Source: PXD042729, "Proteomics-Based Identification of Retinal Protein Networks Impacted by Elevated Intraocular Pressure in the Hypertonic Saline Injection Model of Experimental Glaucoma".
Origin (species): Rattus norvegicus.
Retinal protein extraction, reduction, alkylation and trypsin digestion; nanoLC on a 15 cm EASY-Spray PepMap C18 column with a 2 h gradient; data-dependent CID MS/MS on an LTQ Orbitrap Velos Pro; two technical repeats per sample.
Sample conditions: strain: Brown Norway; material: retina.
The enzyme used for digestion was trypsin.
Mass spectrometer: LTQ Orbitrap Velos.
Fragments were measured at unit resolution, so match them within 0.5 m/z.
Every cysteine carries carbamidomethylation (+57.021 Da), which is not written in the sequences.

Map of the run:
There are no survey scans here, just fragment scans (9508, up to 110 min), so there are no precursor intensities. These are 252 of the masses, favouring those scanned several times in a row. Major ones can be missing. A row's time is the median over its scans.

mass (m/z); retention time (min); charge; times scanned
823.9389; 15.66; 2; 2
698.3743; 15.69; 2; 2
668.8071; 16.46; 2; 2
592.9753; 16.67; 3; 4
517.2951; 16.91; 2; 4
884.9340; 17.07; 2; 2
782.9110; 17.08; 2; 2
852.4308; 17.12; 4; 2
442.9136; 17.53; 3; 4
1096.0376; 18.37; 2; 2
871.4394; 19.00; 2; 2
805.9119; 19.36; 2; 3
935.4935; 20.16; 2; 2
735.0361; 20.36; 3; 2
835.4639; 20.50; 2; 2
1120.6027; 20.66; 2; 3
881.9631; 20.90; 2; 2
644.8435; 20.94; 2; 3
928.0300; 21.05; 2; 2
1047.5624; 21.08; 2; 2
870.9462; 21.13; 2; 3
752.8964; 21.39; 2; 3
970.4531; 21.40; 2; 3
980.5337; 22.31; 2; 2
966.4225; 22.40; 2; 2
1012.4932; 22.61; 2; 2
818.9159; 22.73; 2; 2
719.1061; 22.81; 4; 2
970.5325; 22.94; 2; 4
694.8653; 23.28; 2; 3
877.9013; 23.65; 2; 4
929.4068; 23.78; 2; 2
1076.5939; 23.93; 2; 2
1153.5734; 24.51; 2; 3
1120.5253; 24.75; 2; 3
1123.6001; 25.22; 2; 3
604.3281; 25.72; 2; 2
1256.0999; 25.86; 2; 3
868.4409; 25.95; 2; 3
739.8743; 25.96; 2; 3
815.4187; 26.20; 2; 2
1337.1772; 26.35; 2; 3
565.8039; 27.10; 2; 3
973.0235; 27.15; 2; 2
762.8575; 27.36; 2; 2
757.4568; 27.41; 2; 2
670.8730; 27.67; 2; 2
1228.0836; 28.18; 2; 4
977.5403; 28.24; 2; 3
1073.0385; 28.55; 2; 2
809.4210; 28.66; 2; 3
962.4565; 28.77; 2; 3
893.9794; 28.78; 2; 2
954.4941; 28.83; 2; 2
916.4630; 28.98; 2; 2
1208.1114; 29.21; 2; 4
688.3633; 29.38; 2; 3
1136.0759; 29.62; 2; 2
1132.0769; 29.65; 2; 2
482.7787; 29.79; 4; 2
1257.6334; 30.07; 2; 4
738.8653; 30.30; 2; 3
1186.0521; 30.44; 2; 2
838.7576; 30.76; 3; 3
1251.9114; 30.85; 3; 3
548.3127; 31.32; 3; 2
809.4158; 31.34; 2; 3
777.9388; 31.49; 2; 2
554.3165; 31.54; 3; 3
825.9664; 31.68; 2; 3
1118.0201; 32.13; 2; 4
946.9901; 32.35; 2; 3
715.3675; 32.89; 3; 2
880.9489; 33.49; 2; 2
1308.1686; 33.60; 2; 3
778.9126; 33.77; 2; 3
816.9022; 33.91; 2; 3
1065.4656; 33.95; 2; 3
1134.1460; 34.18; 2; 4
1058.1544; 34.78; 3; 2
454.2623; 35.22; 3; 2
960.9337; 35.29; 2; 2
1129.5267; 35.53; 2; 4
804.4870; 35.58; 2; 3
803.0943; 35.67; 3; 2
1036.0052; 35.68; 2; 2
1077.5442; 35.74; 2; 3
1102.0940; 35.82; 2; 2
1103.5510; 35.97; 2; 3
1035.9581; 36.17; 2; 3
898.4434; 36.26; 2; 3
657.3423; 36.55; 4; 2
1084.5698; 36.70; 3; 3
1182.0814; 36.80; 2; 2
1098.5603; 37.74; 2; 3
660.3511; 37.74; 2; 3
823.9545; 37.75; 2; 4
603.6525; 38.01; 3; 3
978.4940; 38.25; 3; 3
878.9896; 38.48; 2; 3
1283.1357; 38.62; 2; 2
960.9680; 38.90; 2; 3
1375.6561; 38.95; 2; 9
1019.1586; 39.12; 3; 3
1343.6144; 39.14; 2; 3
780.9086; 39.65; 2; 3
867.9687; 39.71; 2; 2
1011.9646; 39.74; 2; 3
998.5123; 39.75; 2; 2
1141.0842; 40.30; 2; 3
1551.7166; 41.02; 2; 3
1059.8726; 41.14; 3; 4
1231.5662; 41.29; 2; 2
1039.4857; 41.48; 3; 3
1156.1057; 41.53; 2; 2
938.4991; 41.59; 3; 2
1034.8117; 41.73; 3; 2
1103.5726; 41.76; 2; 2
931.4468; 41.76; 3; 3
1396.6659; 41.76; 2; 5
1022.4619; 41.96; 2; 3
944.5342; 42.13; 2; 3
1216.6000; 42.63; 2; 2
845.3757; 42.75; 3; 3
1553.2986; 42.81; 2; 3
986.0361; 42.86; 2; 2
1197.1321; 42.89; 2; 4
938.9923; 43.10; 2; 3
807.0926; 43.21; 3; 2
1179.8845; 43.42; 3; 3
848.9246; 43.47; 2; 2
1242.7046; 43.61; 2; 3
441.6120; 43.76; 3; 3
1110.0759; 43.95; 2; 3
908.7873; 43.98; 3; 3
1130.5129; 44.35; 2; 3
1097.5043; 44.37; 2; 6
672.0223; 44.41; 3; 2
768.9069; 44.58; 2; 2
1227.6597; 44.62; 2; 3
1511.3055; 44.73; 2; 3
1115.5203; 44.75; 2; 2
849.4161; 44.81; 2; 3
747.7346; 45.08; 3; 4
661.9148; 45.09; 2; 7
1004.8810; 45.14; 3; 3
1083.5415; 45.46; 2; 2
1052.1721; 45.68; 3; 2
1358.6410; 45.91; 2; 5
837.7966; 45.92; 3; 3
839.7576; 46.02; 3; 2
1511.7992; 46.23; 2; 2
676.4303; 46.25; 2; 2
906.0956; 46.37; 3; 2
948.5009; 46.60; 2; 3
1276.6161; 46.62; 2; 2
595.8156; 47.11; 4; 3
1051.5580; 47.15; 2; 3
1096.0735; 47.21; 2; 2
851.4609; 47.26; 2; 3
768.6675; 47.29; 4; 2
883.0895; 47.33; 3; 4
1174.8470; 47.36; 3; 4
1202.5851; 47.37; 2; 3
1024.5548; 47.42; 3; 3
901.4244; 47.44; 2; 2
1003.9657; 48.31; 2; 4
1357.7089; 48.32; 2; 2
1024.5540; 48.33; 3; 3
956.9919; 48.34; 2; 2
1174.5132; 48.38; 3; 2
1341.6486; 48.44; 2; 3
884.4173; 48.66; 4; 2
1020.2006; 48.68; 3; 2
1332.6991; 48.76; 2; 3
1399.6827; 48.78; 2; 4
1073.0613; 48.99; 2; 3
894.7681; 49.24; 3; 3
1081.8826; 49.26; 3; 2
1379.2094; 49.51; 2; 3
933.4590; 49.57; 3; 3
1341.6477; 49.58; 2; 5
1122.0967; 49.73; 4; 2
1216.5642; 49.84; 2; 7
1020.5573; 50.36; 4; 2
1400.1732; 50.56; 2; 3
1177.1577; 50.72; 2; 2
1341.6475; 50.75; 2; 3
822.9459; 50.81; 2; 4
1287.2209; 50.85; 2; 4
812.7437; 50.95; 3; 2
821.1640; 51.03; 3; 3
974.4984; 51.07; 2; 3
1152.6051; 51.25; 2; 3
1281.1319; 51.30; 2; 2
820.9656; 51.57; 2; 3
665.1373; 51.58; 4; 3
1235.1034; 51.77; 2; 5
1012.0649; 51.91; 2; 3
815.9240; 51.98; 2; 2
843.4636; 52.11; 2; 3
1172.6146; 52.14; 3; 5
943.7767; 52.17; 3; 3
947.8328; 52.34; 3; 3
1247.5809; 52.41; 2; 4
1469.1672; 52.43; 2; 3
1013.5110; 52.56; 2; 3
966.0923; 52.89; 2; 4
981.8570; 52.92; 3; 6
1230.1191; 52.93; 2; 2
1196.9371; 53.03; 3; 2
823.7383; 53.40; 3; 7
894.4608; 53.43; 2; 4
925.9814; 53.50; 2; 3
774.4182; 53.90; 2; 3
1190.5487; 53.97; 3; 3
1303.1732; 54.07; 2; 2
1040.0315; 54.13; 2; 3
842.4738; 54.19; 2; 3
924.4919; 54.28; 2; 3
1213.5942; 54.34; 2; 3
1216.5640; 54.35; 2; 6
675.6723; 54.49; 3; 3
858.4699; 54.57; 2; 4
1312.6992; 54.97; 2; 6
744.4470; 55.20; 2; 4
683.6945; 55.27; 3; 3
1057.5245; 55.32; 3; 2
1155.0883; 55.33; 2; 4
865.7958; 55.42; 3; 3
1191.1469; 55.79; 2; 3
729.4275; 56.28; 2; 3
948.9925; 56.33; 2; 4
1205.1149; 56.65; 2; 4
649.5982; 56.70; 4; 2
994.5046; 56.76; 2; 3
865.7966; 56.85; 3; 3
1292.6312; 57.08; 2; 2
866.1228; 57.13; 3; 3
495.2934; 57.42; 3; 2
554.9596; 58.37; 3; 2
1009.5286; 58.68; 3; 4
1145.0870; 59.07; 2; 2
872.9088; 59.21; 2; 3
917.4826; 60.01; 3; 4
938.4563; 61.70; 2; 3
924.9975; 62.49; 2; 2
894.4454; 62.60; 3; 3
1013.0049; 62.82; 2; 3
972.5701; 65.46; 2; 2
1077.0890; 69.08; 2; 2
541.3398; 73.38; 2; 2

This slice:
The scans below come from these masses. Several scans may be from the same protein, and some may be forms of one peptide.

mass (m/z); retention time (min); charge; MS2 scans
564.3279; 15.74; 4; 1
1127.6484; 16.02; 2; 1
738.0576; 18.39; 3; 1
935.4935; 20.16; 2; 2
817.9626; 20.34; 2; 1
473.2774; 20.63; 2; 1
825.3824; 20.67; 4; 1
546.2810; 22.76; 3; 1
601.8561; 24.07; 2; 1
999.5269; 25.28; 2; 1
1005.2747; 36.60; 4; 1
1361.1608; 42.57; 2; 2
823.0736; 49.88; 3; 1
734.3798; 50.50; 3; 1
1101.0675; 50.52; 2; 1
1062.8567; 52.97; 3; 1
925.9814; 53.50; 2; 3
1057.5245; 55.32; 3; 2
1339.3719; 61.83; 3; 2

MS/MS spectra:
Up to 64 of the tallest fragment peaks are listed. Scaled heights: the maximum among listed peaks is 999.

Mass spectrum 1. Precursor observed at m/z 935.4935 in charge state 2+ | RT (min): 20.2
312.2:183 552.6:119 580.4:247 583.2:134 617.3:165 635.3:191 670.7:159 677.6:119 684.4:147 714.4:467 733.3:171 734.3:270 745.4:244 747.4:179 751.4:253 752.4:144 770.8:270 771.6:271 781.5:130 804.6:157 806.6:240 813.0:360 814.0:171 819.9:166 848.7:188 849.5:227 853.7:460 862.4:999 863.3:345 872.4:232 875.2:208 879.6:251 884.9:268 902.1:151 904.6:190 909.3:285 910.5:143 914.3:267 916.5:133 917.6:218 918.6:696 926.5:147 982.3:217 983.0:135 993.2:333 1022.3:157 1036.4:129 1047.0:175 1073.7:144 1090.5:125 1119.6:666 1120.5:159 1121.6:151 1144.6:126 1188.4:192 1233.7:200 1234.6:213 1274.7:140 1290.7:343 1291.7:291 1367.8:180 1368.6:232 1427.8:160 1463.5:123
Annotated peaks: b3-18 (312.2), b5 (580.4), y10^2+ (617.3), b12^2+ (684.4), y12^2+ (714.4), b7-18 (733.3), b7-17 (734.3), b7 (751.4), b7 isotope (752.4), y6 (781.5), b14^2+ (813.0), b15^2+ (862.4), y7 (909.3), y7 isotope (910.5), prec-18^2+ (926.5), y9 (1119.6), y9 isotope (1120.5), y10 (1233.7), b11-18 (1234.6), y11 (1290.7), y11 isotope (1291.7), b12 (1367.8), y12 (1427.8)
Rank 1: LTDIHGNPLQYDKEVK 0.99
Protein: 3'(2'),5'-bisphosphate nucleotidase 1 (Bpnt1, Q9Z1N4)

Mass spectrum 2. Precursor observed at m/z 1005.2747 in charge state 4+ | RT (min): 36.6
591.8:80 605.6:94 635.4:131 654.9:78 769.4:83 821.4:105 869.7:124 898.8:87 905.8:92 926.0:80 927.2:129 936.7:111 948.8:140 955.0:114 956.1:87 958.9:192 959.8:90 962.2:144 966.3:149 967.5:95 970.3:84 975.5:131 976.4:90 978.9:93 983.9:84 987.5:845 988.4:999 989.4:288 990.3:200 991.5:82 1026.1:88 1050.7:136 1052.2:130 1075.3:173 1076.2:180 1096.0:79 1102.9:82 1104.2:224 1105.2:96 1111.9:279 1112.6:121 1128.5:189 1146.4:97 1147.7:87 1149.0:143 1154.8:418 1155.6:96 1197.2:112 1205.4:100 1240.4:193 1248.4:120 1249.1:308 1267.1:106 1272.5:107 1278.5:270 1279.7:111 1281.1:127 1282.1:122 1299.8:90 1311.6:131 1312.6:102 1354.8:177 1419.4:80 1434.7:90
Annotated peaks: none made
Rank 1: no confident match

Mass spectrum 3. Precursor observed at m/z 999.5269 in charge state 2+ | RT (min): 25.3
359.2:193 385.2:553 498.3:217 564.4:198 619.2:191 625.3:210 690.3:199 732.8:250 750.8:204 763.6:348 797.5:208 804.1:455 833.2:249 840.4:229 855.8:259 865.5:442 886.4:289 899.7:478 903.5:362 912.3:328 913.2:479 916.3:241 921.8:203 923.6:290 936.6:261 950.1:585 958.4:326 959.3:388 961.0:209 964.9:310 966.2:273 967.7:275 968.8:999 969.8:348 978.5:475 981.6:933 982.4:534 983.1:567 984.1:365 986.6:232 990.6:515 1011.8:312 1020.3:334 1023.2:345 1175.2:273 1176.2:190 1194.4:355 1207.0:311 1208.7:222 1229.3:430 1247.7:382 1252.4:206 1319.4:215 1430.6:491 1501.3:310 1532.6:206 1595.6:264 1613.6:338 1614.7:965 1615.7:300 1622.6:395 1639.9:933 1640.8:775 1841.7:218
Annotated peaks: y3 (359.2), b3 (385.2), b4 (498.3), y14^2+ (750.8), y17^2+ (921.8), b9 (986.6), prec-18^2+ (990.6), y15 (1613.6), b15 (1639.9), b15 isotope (1640.8), y17 (1841.7)
Rank 1: RIDLSSNSISSIHNDALR 0.90
Protein: Opticin (Optc, A0A096MK02)

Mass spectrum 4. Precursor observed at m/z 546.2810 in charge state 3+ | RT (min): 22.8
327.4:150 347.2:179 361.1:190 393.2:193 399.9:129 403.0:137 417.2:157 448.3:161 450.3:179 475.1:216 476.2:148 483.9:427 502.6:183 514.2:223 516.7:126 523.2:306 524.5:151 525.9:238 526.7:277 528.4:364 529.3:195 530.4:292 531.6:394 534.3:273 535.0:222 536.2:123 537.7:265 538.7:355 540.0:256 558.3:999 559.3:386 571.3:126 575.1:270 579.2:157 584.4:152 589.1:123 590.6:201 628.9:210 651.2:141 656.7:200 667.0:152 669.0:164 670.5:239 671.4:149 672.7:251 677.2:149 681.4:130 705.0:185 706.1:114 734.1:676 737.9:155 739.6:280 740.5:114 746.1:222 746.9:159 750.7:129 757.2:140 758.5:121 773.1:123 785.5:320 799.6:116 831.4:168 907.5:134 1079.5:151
Annotated peaks: b6^2+ (361.1), y7^2+ (393.2), b8^2+ (483.9), y5 or b5 (558.3), b10^2+ (589.1), b12^2+ (681.4), y12^2+ (734.1), b13^2+ (746.1), y7 (785.5), y9 or b9 (1079.5)
Rank 1: GIKQMYMNLPQGEK 0.99
Protein: Glutamine synthetase (Glul, P09606)

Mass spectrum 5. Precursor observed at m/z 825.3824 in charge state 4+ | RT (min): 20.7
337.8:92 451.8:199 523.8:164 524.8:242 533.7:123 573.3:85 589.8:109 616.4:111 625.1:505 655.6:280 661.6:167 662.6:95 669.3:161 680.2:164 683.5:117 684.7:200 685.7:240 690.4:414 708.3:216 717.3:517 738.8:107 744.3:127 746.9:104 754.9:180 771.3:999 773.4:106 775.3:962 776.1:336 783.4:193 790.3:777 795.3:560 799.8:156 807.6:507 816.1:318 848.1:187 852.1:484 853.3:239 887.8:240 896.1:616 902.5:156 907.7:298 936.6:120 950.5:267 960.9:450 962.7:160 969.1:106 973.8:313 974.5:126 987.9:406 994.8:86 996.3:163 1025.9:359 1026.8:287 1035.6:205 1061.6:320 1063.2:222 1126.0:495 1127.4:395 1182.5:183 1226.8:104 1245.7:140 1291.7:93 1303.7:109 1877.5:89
Annotated peaks: b9^2+ (524.8), b10^2+ (589.8), b11^2+ (625.1), y16^3+ (684.7), b12^2+ (690.4), y17^3+ (708.3), y11^2+ (744.3), b13^2+ (754.9), y12^2+ (795.3), b7 (807.6), y13^2+ (852.1), y14^2+ (896.1), y22^3+ (907.7), y24^3+ (987.9), y16^2+ (1025.9), y17^2+ (1061.6), y18^2+ (1126.0), y19^2+ (1182.5), y21^2+ (1303.7)
Rank 1: SLHLQNNKIEAMESDTFCDTTEHRHER 0.99
Protein: Opticin (Optc, A0A096MK02)

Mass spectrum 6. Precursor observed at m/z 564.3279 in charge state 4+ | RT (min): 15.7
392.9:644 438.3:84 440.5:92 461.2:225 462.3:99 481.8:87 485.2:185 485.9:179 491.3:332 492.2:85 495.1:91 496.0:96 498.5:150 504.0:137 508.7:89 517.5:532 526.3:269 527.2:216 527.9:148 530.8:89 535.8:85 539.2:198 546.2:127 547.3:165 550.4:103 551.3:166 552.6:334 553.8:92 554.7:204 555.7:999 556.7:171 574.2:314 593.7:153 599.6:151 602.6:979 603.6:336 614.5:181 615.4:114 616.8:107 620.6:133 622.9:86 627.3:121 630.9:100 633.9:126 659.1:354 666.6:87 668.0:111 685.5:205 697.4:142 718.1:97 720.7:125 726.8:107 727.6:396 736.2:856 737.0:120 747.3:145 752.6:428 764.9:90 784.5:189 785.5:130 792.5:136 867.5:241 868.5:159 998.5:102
Annotated peaks: y7^2+ (392.9), y4 (461.2), b13^3+ (491.3), b9^2+ (526.3), y5 (574.2), y11^2+ (602.6), y12^2+ (659.1), b13^2+ (736.2), y7 or b14^2+ (784.5)
Rank 1: QVRPVTEKLPANHPLLTGQR 0.90
Protein: V-type proton ATPase catalytic subunit A (Atp6v1a, A0A1W2Q641)

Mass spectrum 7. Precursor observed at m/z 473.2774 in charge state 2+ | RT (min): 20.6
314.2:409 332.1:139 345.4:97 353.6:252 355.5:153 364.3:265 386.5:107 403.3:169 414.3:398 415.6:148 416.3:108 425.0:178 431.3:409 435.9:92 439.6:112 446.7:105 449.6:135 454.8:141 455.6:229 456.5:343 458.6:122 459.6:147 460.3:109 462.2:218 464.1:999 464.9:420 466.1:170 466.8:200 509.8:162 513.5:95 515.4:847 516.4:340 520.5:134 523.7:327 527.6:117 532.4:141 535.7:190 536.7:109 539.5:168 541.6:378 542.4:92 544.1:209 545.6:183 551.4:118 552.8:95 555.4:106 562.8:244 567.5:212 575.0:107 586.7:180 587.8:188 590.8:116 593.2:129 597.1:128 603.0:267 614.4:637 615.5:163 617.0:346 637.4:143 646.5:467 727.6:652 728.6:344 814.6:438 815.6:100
Annotated peaks: b3-18 (314.2), y4 (414.3), b4 (431.3), prec-18^2+ (464.1), y5 (515.4), y5 isotope (516.4), b5 (532.4), y6 (614.4), y6 isotope (615.5), y7 (727.6), y7 isotope (728.6), y8 (814.6), y8 isotope (815.6)
Rank 1: MSLVTAPVK 0.99
Protein: Reticulon-1 (Rtn1, Q64548)

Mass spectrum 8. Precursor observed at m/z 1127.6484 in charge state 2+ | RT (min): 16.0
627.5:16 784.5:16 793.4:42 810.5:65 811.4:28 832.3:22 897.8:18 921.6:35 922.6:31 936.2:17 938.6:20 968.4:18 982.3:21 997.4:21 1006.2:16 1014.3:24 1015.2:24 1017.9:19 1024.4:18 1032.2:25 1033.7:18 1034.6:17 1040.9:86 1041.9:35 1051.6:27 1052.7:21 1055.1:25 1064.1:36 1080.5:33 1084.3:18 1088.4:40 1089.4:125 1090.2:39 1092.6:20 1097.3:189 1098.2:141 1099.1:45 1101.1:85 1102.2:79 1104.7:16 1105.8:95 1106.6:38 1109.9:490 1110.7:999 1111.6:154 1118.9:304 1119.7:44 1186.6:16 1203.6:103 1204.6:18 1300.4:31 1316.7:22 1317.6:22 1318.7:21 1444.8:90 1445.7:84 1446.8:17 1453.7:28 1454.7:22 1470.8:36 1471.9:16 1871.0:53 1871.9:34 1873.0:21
Annotated peaks: y7 (784.5), b7-17 (793.4), b7 (810.5), b7 isotope (811.4), b19^2+ (1040.9), b9 (1051.6), b9 isotope (1052.7), prec-18^2+ (1118.9), y11 (1203.6), y11 isotope (1204.6), y13 (1444.8), y13 isotope (1445.7), b13 (1470.8), b13 isotope (1471.9), y17 (1871.0), y17 isotope (1871.9)
Rank 1: QVRPVTEKLPANHPLLTGQR 0.99
Protein: V-type proton ATPase catalytic subunit A (Atp6v1a, A0A1W2Q641)

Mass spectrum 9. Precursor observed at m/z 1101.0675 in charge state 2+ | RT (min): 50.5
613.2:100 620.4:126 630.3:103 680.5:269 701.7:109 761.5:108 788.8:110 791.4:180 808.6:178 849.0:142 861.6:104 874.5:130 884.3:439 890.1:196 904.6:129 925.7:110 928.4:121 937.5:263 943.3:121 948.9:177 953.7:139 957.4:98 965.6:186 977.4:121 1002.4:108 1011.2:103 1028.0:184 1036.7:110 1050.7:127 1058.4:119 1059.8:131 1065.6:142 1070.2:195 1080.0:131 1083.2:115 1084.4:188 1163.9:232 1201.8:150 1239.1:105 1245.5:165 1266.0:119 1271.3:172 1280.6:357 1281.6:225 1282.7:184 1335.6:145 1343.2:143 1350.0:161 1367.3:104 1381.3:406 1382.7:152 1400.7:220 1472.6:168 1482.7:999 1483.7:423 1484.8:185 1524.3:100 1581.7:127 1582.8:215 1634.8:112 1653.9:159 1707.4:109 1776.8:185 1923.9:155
Annotated peaks: b6 (620.4), y6 (680.5), b14^2+ (761.5), y7-17 or y14^2+ (791.4), y7 (808.6), y16^2+ (884.3), y8 (937.5), y17^2+ (965.6), y9 (1036.7), y19^2+ (1065.6), y11 (1280.6), y11 isotope (1281.6), y12 (1381.3), y13 (1482.7), y13 isotope (1483.7), y14 (1581.7), b15 (1634.8), b17 (1776.8), b18 (1923.9)
Rank 1: ASLYNAVTTEDVEKLAAFMK 0.99
Protein: Phosphoserine aminotransferase (Psat1, A0A0G2KAC0)

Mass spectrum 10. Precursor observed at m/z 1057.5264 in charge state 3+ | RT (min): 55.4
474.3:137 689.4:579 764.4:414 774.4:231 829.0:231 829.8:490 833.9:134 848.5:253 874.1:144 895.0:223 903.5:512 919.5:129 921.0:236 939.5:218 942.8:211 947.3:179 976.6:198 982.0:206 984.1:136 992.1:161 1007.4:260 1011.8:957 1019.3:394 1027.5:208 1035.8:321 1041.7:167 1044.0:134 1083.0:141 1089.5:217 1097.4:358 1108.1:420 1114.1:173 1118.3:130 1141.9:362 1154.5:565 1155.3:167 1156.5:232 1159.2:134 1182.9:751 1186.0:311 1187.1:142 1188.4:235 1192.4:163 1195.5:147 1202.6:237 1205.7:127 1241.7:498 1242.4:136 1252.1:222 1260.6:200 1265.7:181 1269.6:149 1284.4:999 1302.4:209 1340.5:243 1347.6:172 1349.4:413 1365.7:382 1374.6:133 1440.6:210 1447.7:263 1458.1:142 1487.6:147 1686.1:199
Annotated peaks: y4 (474.3), y7 (689.4), b6-17 (764.4), b14-18^2+ (829.0), y9 (903.5), b17^2+ (1041.7), y19^2+ (1083.0), y10 (1089.5), b10 (1192.4), y21^2+ (1195.5), y11 (1202.6), b20^2+ (1241.7), y22^2+ (1252.1), y12-18 (1347.6), b23^2+ (1349.4), y12 (1365.7), y24^2+ (1374.6)
Rank 1: QMYMNLPQGEKIQLMYIWVDGTGEGLR 0.90
Protein: Glutamine synthetase (Glul, P09606)

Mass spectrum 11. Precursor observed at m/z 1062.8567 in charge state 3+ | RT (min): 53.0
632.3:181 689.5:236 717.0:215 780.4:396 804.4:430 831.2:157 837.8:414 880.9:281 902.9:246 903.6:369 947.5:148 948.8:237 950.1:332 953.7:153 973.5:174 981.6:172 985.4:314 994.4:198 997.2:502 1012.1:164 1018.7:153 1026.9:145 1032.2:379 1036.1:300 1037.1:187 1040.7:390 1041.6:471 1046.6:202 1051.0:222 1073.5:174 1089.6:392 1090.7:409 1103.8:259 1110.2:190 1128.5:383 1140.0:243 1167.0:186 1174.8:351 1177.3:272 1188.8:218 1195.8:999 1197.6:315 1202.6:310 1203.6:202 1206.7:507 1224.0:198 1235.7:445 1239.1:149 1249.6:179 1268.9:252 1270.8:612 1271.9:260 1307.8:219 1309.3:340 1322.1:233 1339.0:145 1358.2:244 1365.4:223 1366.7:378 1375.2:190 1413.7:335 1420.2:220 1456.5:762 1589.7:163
Compared with scan 10, the neutral mass is about 15.99 Da heavier. Shared peaks include that scan's y7, y9, y10 and y11. Shifted by that mass, divided by the ion's charge: scan 10's b20^2+ to 1249.6.
Annotated peaks: y6 (632.3), y7 (689.5), y8 (804.4), b14^2+ (837.8), y9 (903.6), b17-18^2+ (1040.7), y10 (1089.6), y11 (1202.6), b20^2+ (1249.6)
Rank 1: QMYMNLPQGEKIQLM[Oxidation]YIWVDGTGEGLR 0.75; else QM[Oxidation]YMNLPQGEKIQLMYIWVDGTGEGLR 0.05; else QMYM[Oxidation]NLPQGEKIQLMYIWVDGTGEGLR 0.05
Protein: Glutamine synthetase (Glul, P09606)

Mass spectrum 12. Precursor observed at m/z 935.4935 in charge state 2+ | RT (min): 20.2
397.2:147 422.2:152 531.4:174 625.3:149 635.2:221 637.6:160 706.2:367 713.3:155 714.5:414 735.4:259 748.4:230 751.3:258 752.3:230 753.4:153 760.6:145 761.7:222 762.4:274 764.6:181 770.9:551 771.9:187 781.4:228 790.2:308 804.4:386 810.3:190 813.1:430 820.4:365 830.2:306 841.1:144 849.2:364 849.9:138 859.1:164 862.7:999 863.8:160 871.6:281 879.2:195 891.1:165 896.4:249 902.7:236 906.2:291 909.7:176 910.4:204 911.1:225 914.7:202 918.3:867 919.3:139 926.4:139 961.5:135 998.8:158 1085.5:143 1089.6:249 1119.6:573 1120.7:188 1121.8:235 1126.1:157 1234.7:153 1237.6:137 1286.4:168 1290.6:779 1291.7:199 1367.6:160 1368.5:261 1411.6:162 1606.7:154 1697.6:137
The same precursor as scan 1 and at about the same time. The peaks in common include that scan's b12, b14^2+, b15^2+, y6, y7, y9, y11 and y12^2+.
Annotated peaks: y12^2+ (714.5), b13^2+ (748.4), b7 (751.3), y13^2+ (770.9), y6 (781.4), b14^2+ (813.1), b15^2+ (862.7), y15^2+ (879.2), y7 (909.7), prec-18^2+ (926.4), b9 (961.5), b10 (1089.6), y9 (1119.6), y9 isotope (1120.7), b11-18 (1234.7), y11 (1290.6), y11 isotope (1291.7), b12 (1367.6), b14-18 (1606.7)
Rank 1: LTDIHGNPLQYDKEVK 0.99
Protein: 3'(2'),5'-bisphosphate nucleotidase 1 (Bpnt1, Q9Z1N4)

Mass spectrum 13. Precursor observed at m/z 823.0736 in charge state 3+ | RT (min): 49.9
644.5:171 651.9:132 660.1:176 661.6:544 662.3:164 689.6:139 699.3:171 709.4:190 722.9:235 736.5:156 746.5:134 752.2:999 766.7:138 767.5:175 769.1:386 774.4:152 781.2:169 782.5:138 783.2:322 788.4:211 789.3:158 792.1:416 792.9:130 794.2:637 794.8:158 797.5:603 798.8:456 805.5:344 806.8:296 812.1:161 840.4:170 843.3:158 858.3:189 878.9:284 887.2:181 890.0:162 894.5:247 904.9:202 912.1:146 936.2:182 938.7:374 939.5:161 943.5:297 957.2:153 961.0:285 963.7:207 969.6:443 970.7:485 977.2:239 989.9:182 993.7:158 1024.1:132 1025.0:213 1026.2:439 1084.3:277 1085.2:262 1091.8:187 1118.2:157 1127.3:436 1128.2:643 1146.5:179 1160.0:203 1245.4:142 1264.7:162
Annotated peaks: y11^2+ (661.6), y13^2+ (783.2), b7 (788.4), y6-18 (805.5), y14^2+ (840.4), y7 (894.5), y15^2+ or b16^2+ (904.9), y16^2+ (969.6), b18^2+ (1025.0), y17^2+ (1026.2), y19^2+ (1127.3), b10 (1146.5), y10 (1264.7)
Rank 1: DVSDIEEDKDGIEKAYQILMR 0.99
Protein: Hexokinase-2 (Hk2, P27881)

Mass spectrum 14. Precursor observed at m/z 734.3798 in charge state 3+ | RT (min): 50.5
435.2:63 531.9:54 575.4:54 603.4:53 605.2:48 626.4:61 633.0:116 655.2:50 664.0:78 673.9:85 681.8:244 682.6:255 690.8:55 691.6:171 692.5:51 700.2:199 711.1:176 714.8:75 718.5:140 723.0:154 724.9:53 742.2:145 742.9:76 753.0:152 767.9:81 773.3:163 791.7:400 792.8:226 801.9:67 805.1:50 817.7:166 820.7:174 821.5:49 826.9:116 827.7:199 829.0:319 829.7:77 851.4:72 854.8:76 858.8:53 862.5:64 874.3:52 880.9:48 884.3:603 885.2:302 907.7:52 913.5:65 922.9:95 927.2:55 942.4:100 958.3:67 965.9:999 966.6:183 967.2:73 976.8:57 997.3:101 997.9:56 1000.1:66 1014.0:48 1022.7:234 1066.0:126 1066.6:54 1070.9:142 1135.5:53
The same neutral mass as scan 9, in a different charge state and at about the same time. Shared peaks include that scan's y16^2+, y17^2+ and y19^2+.
Annotated peaks: b4 (435.2), b6-17 (603.4), b12^2+ (633.0), y12-18^2+ (682.6), y12^2+ (691.6), y13^2+ (742.2), y14^2+ (791.7), y15^2+ (826.9), y16^2+ (884.3), y17^2+ (965.9), y19^2+ (1066.0)
Rank 1: ASLYNAVTTEDVEKLAAFMK 0.90
Protein: Phosphoserine aminotransferase (Psat1, A0A0G2KAC0)

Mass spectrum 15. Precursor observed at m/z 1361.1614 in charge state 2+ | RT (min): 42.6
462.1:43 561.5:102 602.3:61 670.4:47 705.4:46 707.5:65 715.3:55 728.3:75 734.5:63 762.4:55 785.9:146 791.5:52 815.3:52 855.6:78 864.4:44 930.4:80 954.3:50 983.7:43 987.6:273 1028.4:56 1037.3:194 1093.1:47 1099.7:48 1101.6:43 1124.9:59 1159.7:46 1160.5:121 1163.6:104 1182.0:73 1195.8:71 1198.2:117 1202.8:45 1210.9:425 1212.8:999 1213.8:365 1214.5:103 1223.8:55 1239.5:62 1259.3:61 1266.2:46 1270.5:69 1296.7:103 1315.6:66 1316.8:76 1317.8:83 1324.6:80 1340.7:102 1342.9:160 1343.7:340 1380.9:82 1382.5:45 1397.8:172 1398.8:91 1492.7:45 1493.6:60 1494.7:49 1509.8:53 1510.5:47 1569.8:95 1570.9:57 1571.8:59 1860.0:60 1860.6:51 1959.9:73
Annotated peaks: y4 (561.5), a7 (734.5), b7 (762.4), y14^2+ (785.9), y6 (791.5), y16^2+ (930.4), y8 (987.6), y18^2+ (1037.3), y19^2+ (1101.6), y21^2+ (1210.9), y10 (1212.8), y10 isotope (1213.8), y23^2+ (1296.7), b12 (1324.6), y11 (1340.7), y12 (1397.8), y12 isotope (1398.8), b14-17 (1492.7), b14 (1509.8), y14 (1569.8), y14 isotope (1570.9), y17 (1959.9)
Rank 1: EGDAFELTCEATGKPQPVMVTWVR 0.99
Protein: Cell adhesion molecule 1 (Cadm1, Q6AYP5)

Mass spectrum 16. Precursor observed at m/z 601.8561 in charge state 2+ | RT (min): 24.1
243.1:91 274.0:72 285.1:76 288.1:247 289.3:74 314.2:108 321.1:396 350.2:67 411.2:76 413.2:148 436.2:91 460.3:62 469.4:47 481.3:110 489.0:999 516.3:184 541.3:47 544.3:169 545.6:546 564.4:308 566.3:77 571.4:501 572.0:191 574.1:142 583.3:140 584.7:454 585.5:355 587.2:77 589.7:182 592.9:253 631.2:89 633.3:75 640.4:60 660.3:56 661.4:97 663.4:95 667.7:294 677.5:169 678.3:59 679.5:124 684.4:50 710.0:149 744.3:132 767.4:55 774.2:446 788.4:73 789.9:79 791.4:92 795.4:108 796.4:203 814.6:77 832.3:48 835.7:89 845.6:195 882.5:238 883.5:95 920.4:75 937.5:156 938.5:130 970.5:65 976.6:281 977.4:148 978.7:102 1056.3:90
Annotated peaks: y3 (321.1), b4 (413.2), y4 (436.2), y8^2+ (460.3), y9^2+ (489.0), y10^2+ (545.6), y5 (564.4), prec-18^2+ (592.9), y6-17 (660.3), y6 (677.5), b7 (767.4), b8 (882.5), b8 isotope (883.5), y9 (976.6), y9 isotope (977.4)
Rank 1: LLGELLKDSSK 0.99
Protein: Transaldolase (Taldo1, Q9EQS0)

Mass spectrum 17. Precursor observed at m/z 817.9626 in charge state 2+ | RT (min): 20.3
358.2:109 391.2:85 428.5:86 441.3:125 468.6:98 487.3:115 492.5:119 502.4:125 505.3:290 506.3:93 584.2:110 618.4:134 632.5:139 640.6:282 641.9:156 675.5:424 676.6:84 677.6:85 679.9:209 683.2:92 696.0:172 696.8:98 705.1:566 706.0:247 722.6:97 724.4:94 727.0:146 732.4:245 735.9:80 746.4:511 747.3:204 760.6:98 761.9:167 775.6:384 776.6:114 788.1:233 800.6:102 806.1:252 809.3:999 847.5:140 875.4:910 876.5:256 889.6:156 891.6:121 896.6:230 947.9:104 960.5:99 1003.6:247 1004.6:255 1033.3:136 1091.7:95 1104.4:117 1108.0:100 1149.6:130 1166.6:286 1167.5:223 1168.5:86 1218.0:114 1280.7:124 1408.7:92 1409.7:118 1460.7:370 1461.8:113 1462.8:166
Annotated peaks: a4 (441.3), y9^2+ (502.4), y4 (505.3), y4 isotope (506.3), y5 (618.4), b5 (632.5), y11^2+ (640.6), y6 (675.5), y6 isotope (676.6), y12^2+ (705.1), y7 (746.4), y7 isotope (747.3), prec-18^2+ (809.3), y8 (875.4), y8 isotope (876.5), b7 (889.6), b8 (960.5), y9 (1003.6), y10-17 (1149.6), y10 (1166.6), y10 isotope (1167.5), y12 (1408.7), b13 (1460.7), b13 isotope (1461.8)
Rank 1: IIELYKEAGISKDR 0.99
Protein: Transaldolase (Taldo1, Q9EQS0)

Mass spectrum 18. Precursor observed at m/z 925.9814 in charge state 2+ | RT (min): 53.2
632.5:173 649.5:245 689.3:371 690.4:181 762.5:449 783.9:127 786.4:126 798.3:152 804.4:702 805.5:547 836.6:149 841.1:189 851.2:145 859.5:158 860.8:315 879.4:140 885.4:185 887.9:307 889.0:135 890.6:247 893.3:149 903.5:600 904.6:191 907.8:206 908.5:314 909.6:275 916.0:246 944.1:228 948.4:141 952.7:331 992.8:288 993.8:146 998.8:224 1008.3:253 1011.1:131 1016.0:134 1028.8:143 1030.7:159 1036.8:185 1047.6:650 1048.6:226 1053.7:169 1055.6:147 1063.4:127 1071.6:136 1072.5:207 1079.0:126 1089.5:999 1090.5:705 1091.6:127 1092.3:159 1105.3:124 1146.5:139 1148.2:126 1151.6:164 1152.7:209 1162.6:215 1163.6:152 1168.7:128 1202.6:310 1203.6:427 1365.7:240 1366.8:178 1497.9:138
Compared with scan 10, this peptide measures about 1319.61 Da lighter. The peaks in common include that scan's y7, y9, y10, y11 and y12.
Annotated peaks: y7 (689.3), y7 isotope (690.4), b6 (762.5), y8-18 (786.4), y8 (804.4), y9-18 (885.4), y9 (903.5), y9 isotope (904.6), b7 (948.4), b8 (1047.6), b8 isotope (1048.6), y10-17 (1072.5), y10 (1089.5), y10 isotope (1090.5), b9 (1162.6), b9 isotope (1163.6), y11 (1202.6), y12 (1365.7), y12 isotope (1366.8)
Rank 1: IQLMYIWVDGTGEGLR 0.99
Protein: Glutamine synthetase (Glul, P09606)

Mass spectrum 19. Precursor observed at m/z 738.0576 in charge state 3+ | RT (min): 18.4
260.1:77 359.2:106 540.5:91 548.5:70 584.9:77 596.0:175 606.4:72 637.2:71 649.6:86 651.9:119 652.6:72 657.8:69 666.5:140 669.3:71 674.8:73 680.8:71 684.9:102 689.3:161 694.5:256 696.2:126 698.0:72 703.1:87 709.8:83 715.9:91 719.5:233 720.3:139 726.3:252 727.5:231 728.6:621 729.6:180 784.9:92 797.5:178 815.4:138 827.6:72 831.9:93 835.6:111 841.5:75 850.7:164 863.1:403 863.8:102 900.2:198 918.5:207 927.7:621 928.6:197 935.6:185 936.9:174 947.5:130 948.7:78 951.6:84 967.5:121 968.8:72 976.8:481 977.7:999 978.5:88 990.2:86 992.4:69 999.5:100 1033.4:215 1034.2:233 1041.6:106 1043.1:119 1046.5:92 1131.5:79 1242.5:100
Annotated peaks: b2 (260.1), b3 (359.2), y10^2+ (540.5), y18^3+ (651.9), y13^2+ (669.3), y19^3+ (694.5), b12^2+ (696.2), y15^2+ (797.5), b15-18^2+ (841.5), b15^2+ (850.7), y16^2+ (863.1), b16^2+ (900.2), y17^2+ (927.7), b17^2+ (935.6), y9 (951.6), y18^2+ (976.8), b19^2+ (1033.4), b9 (1046.5)
Rank 1: MKVEMEQGLSKETHAVAPVK 0.99
Protein: Hexokinase-2 (Hk2, P27881)

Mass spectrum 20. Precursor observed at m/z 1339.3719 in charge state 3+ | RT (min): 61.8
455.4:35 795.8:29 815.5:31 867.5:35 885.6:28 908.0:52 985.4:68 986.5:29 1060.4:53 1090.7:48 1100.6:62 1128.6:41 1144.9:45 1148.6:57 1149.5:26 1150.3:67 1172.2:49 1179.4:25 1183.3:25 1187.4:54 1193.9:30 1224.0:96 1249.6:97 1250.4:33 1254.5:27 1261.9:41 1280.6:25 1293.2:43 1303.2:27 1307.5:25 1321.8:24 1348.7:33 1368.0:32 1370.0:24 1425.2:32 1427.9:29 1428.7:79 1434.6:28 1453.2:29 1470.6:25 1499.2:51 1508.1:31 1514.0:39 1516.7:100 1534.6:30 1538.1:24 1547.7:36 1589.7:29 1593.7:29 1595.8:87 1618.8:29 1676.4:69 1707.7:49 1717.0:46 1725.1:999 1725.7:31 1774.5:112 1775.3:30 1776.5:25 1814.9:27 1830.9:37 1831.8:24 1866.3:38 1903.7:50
Annotated peaks: y9 (985.4), y9 isotope (986.5), y10 (1148.6), y10 isotope (1149.5), y11 (1249.6), y11 isotope (1250.4), y12 (1348.7), b27^2+ (1516.7), y29^2+ (1618.8), y30^2+ (1676.4), y31^2+ (1725.1), y32^2+ (1774.5), y33^2+ (1830.9)
Rank 1: IIELVPDGAPYITCITKEENIANIVTYPDDGLIDLK 0.90
Protein: Sodium/potassium-transporting ATPase subunit beta-3 (Atp1b3, Q63377)

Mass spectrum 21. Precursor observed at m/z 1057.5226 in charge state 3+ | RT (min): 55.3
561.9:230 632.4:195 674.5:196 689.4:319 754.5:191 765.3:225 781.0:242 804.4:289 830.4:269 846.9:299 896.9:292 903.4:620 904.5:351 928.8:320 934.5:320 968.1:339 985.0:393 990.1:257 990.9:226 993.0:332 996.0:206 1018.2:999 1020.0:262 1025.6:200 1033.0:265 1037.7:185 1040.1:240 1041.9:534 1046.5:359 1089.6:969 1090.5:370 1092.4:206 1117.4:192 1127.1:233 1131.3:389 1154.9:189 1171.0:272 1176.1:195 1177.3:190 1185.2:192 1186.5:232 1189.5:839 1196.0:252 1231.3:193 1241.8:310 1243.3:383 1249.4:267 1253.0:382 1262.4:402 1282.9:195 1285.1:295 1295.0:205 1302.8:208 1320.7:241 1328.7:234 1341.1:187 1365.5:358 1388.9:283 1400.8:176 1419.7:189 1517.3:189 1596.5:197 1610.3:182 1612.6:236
Same precursor as scan 10 and at about the same time. Recurring here: that scan's b17^2+, b20^2+, y7, y10 and y21^2+.
Annotated peaks: y6 (632.4), y7 (689.4), y20^3+ (765.3), y8 (804.4), y9 or b15^2+ (903.4), b16^2+ (985.0), y17^2+ (990.1), b17^2+ (1041.9), b9-17 (1046.5), y10 (1089.6), y10 isotope (1090.5), y21^2+ (1196.0), b20^2+ (1241.8), b11 or b22^2+ (1320.7)
Rank 1: QMYMNLPQGEKIQLMYIWVDGTGEGLR 0.90
Protein: Glutamine synthetase (Glul, P09606)

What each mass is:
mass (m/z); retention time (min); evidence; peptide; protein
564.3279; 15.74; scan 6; QVRPVTEKLPANHPLLTGQR; Atp6v1a
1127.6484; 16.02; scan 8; QVRPVTEKLPANHPLLTGQR; Atp6v1a
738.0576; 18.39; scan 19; MKVEMEQGLSKETHAVAPVK; Hk2
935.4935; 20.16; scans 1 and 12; LTDIHGNPLQYDKEVK; Bpnt1
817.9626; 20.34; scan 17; IIELYKEAGISKDR; Taldo1
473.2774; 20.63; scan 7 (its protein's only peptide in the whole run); MSLVTAPVK; Rtn1 (rests on one peptide)
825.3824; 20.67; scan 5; SLHLQNNKIEAMESDTFCDTTEHRHER; Optc
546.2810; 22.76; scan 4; GIKQMYMNLPQGEK; Glul
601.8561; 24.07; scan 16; LLGELLKDSSK; Taldo1
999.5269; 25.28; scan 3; RIDLSSNSISSIHNDALR; Optc
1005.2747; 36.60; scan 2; no label; -
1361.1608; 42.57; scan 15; EGDAFELTCEATGKPQPVMVTWVR; Cadm1
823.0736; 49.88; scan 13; DVSDIEEDKDGIEKAYQILMR; Hk2
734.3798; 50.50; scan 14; ASLYNAVTTEDVEKLAAFMK; Psat1
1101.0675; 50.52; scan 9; ASLYNAVTTEDVEKLAAFMK; Psat1
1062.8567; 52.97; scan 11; QMYMNLPQGEKIQLM[Oxidation]YIWVDGTGEGLR (site uncertain); Glul
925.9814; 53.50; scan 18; IQLMYIWVDGTGEGLR; Glul
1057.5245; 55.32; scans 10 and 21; QMYMNLPQGEKIQLMYIWVDGTGEGLR; Glul
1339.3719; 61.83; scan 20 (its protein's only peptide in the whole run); IIELVPDGAPYITCITKEENIANIVTYPDDGLIDLK; Atp1b3 (rests on one peptide)

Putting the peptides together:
- Scans 3 and 5: 2 peptides of Opticin (Optc, A0A096MK02). These scans cover residues 253-270 and 344-370 of its 405 residues.
- Scans 4, 10, 11, 18 and 21: 3 peptides of Glutamine synthetase (Glul, P09606). These scans cover residues 12-41 of its 373 residues.
- Scans 13 and 19: 2 peptides of Hexokinase-2 (Hk2, P27881). These scans cover residues 338-358 and 491-510 of its 917 residues.
- Scans 16 and 17: 2 peptides of Transaldolase (Taldo1, Q9EQS0). These scans cover residues 125-138 and 259-269 of its 337 residues.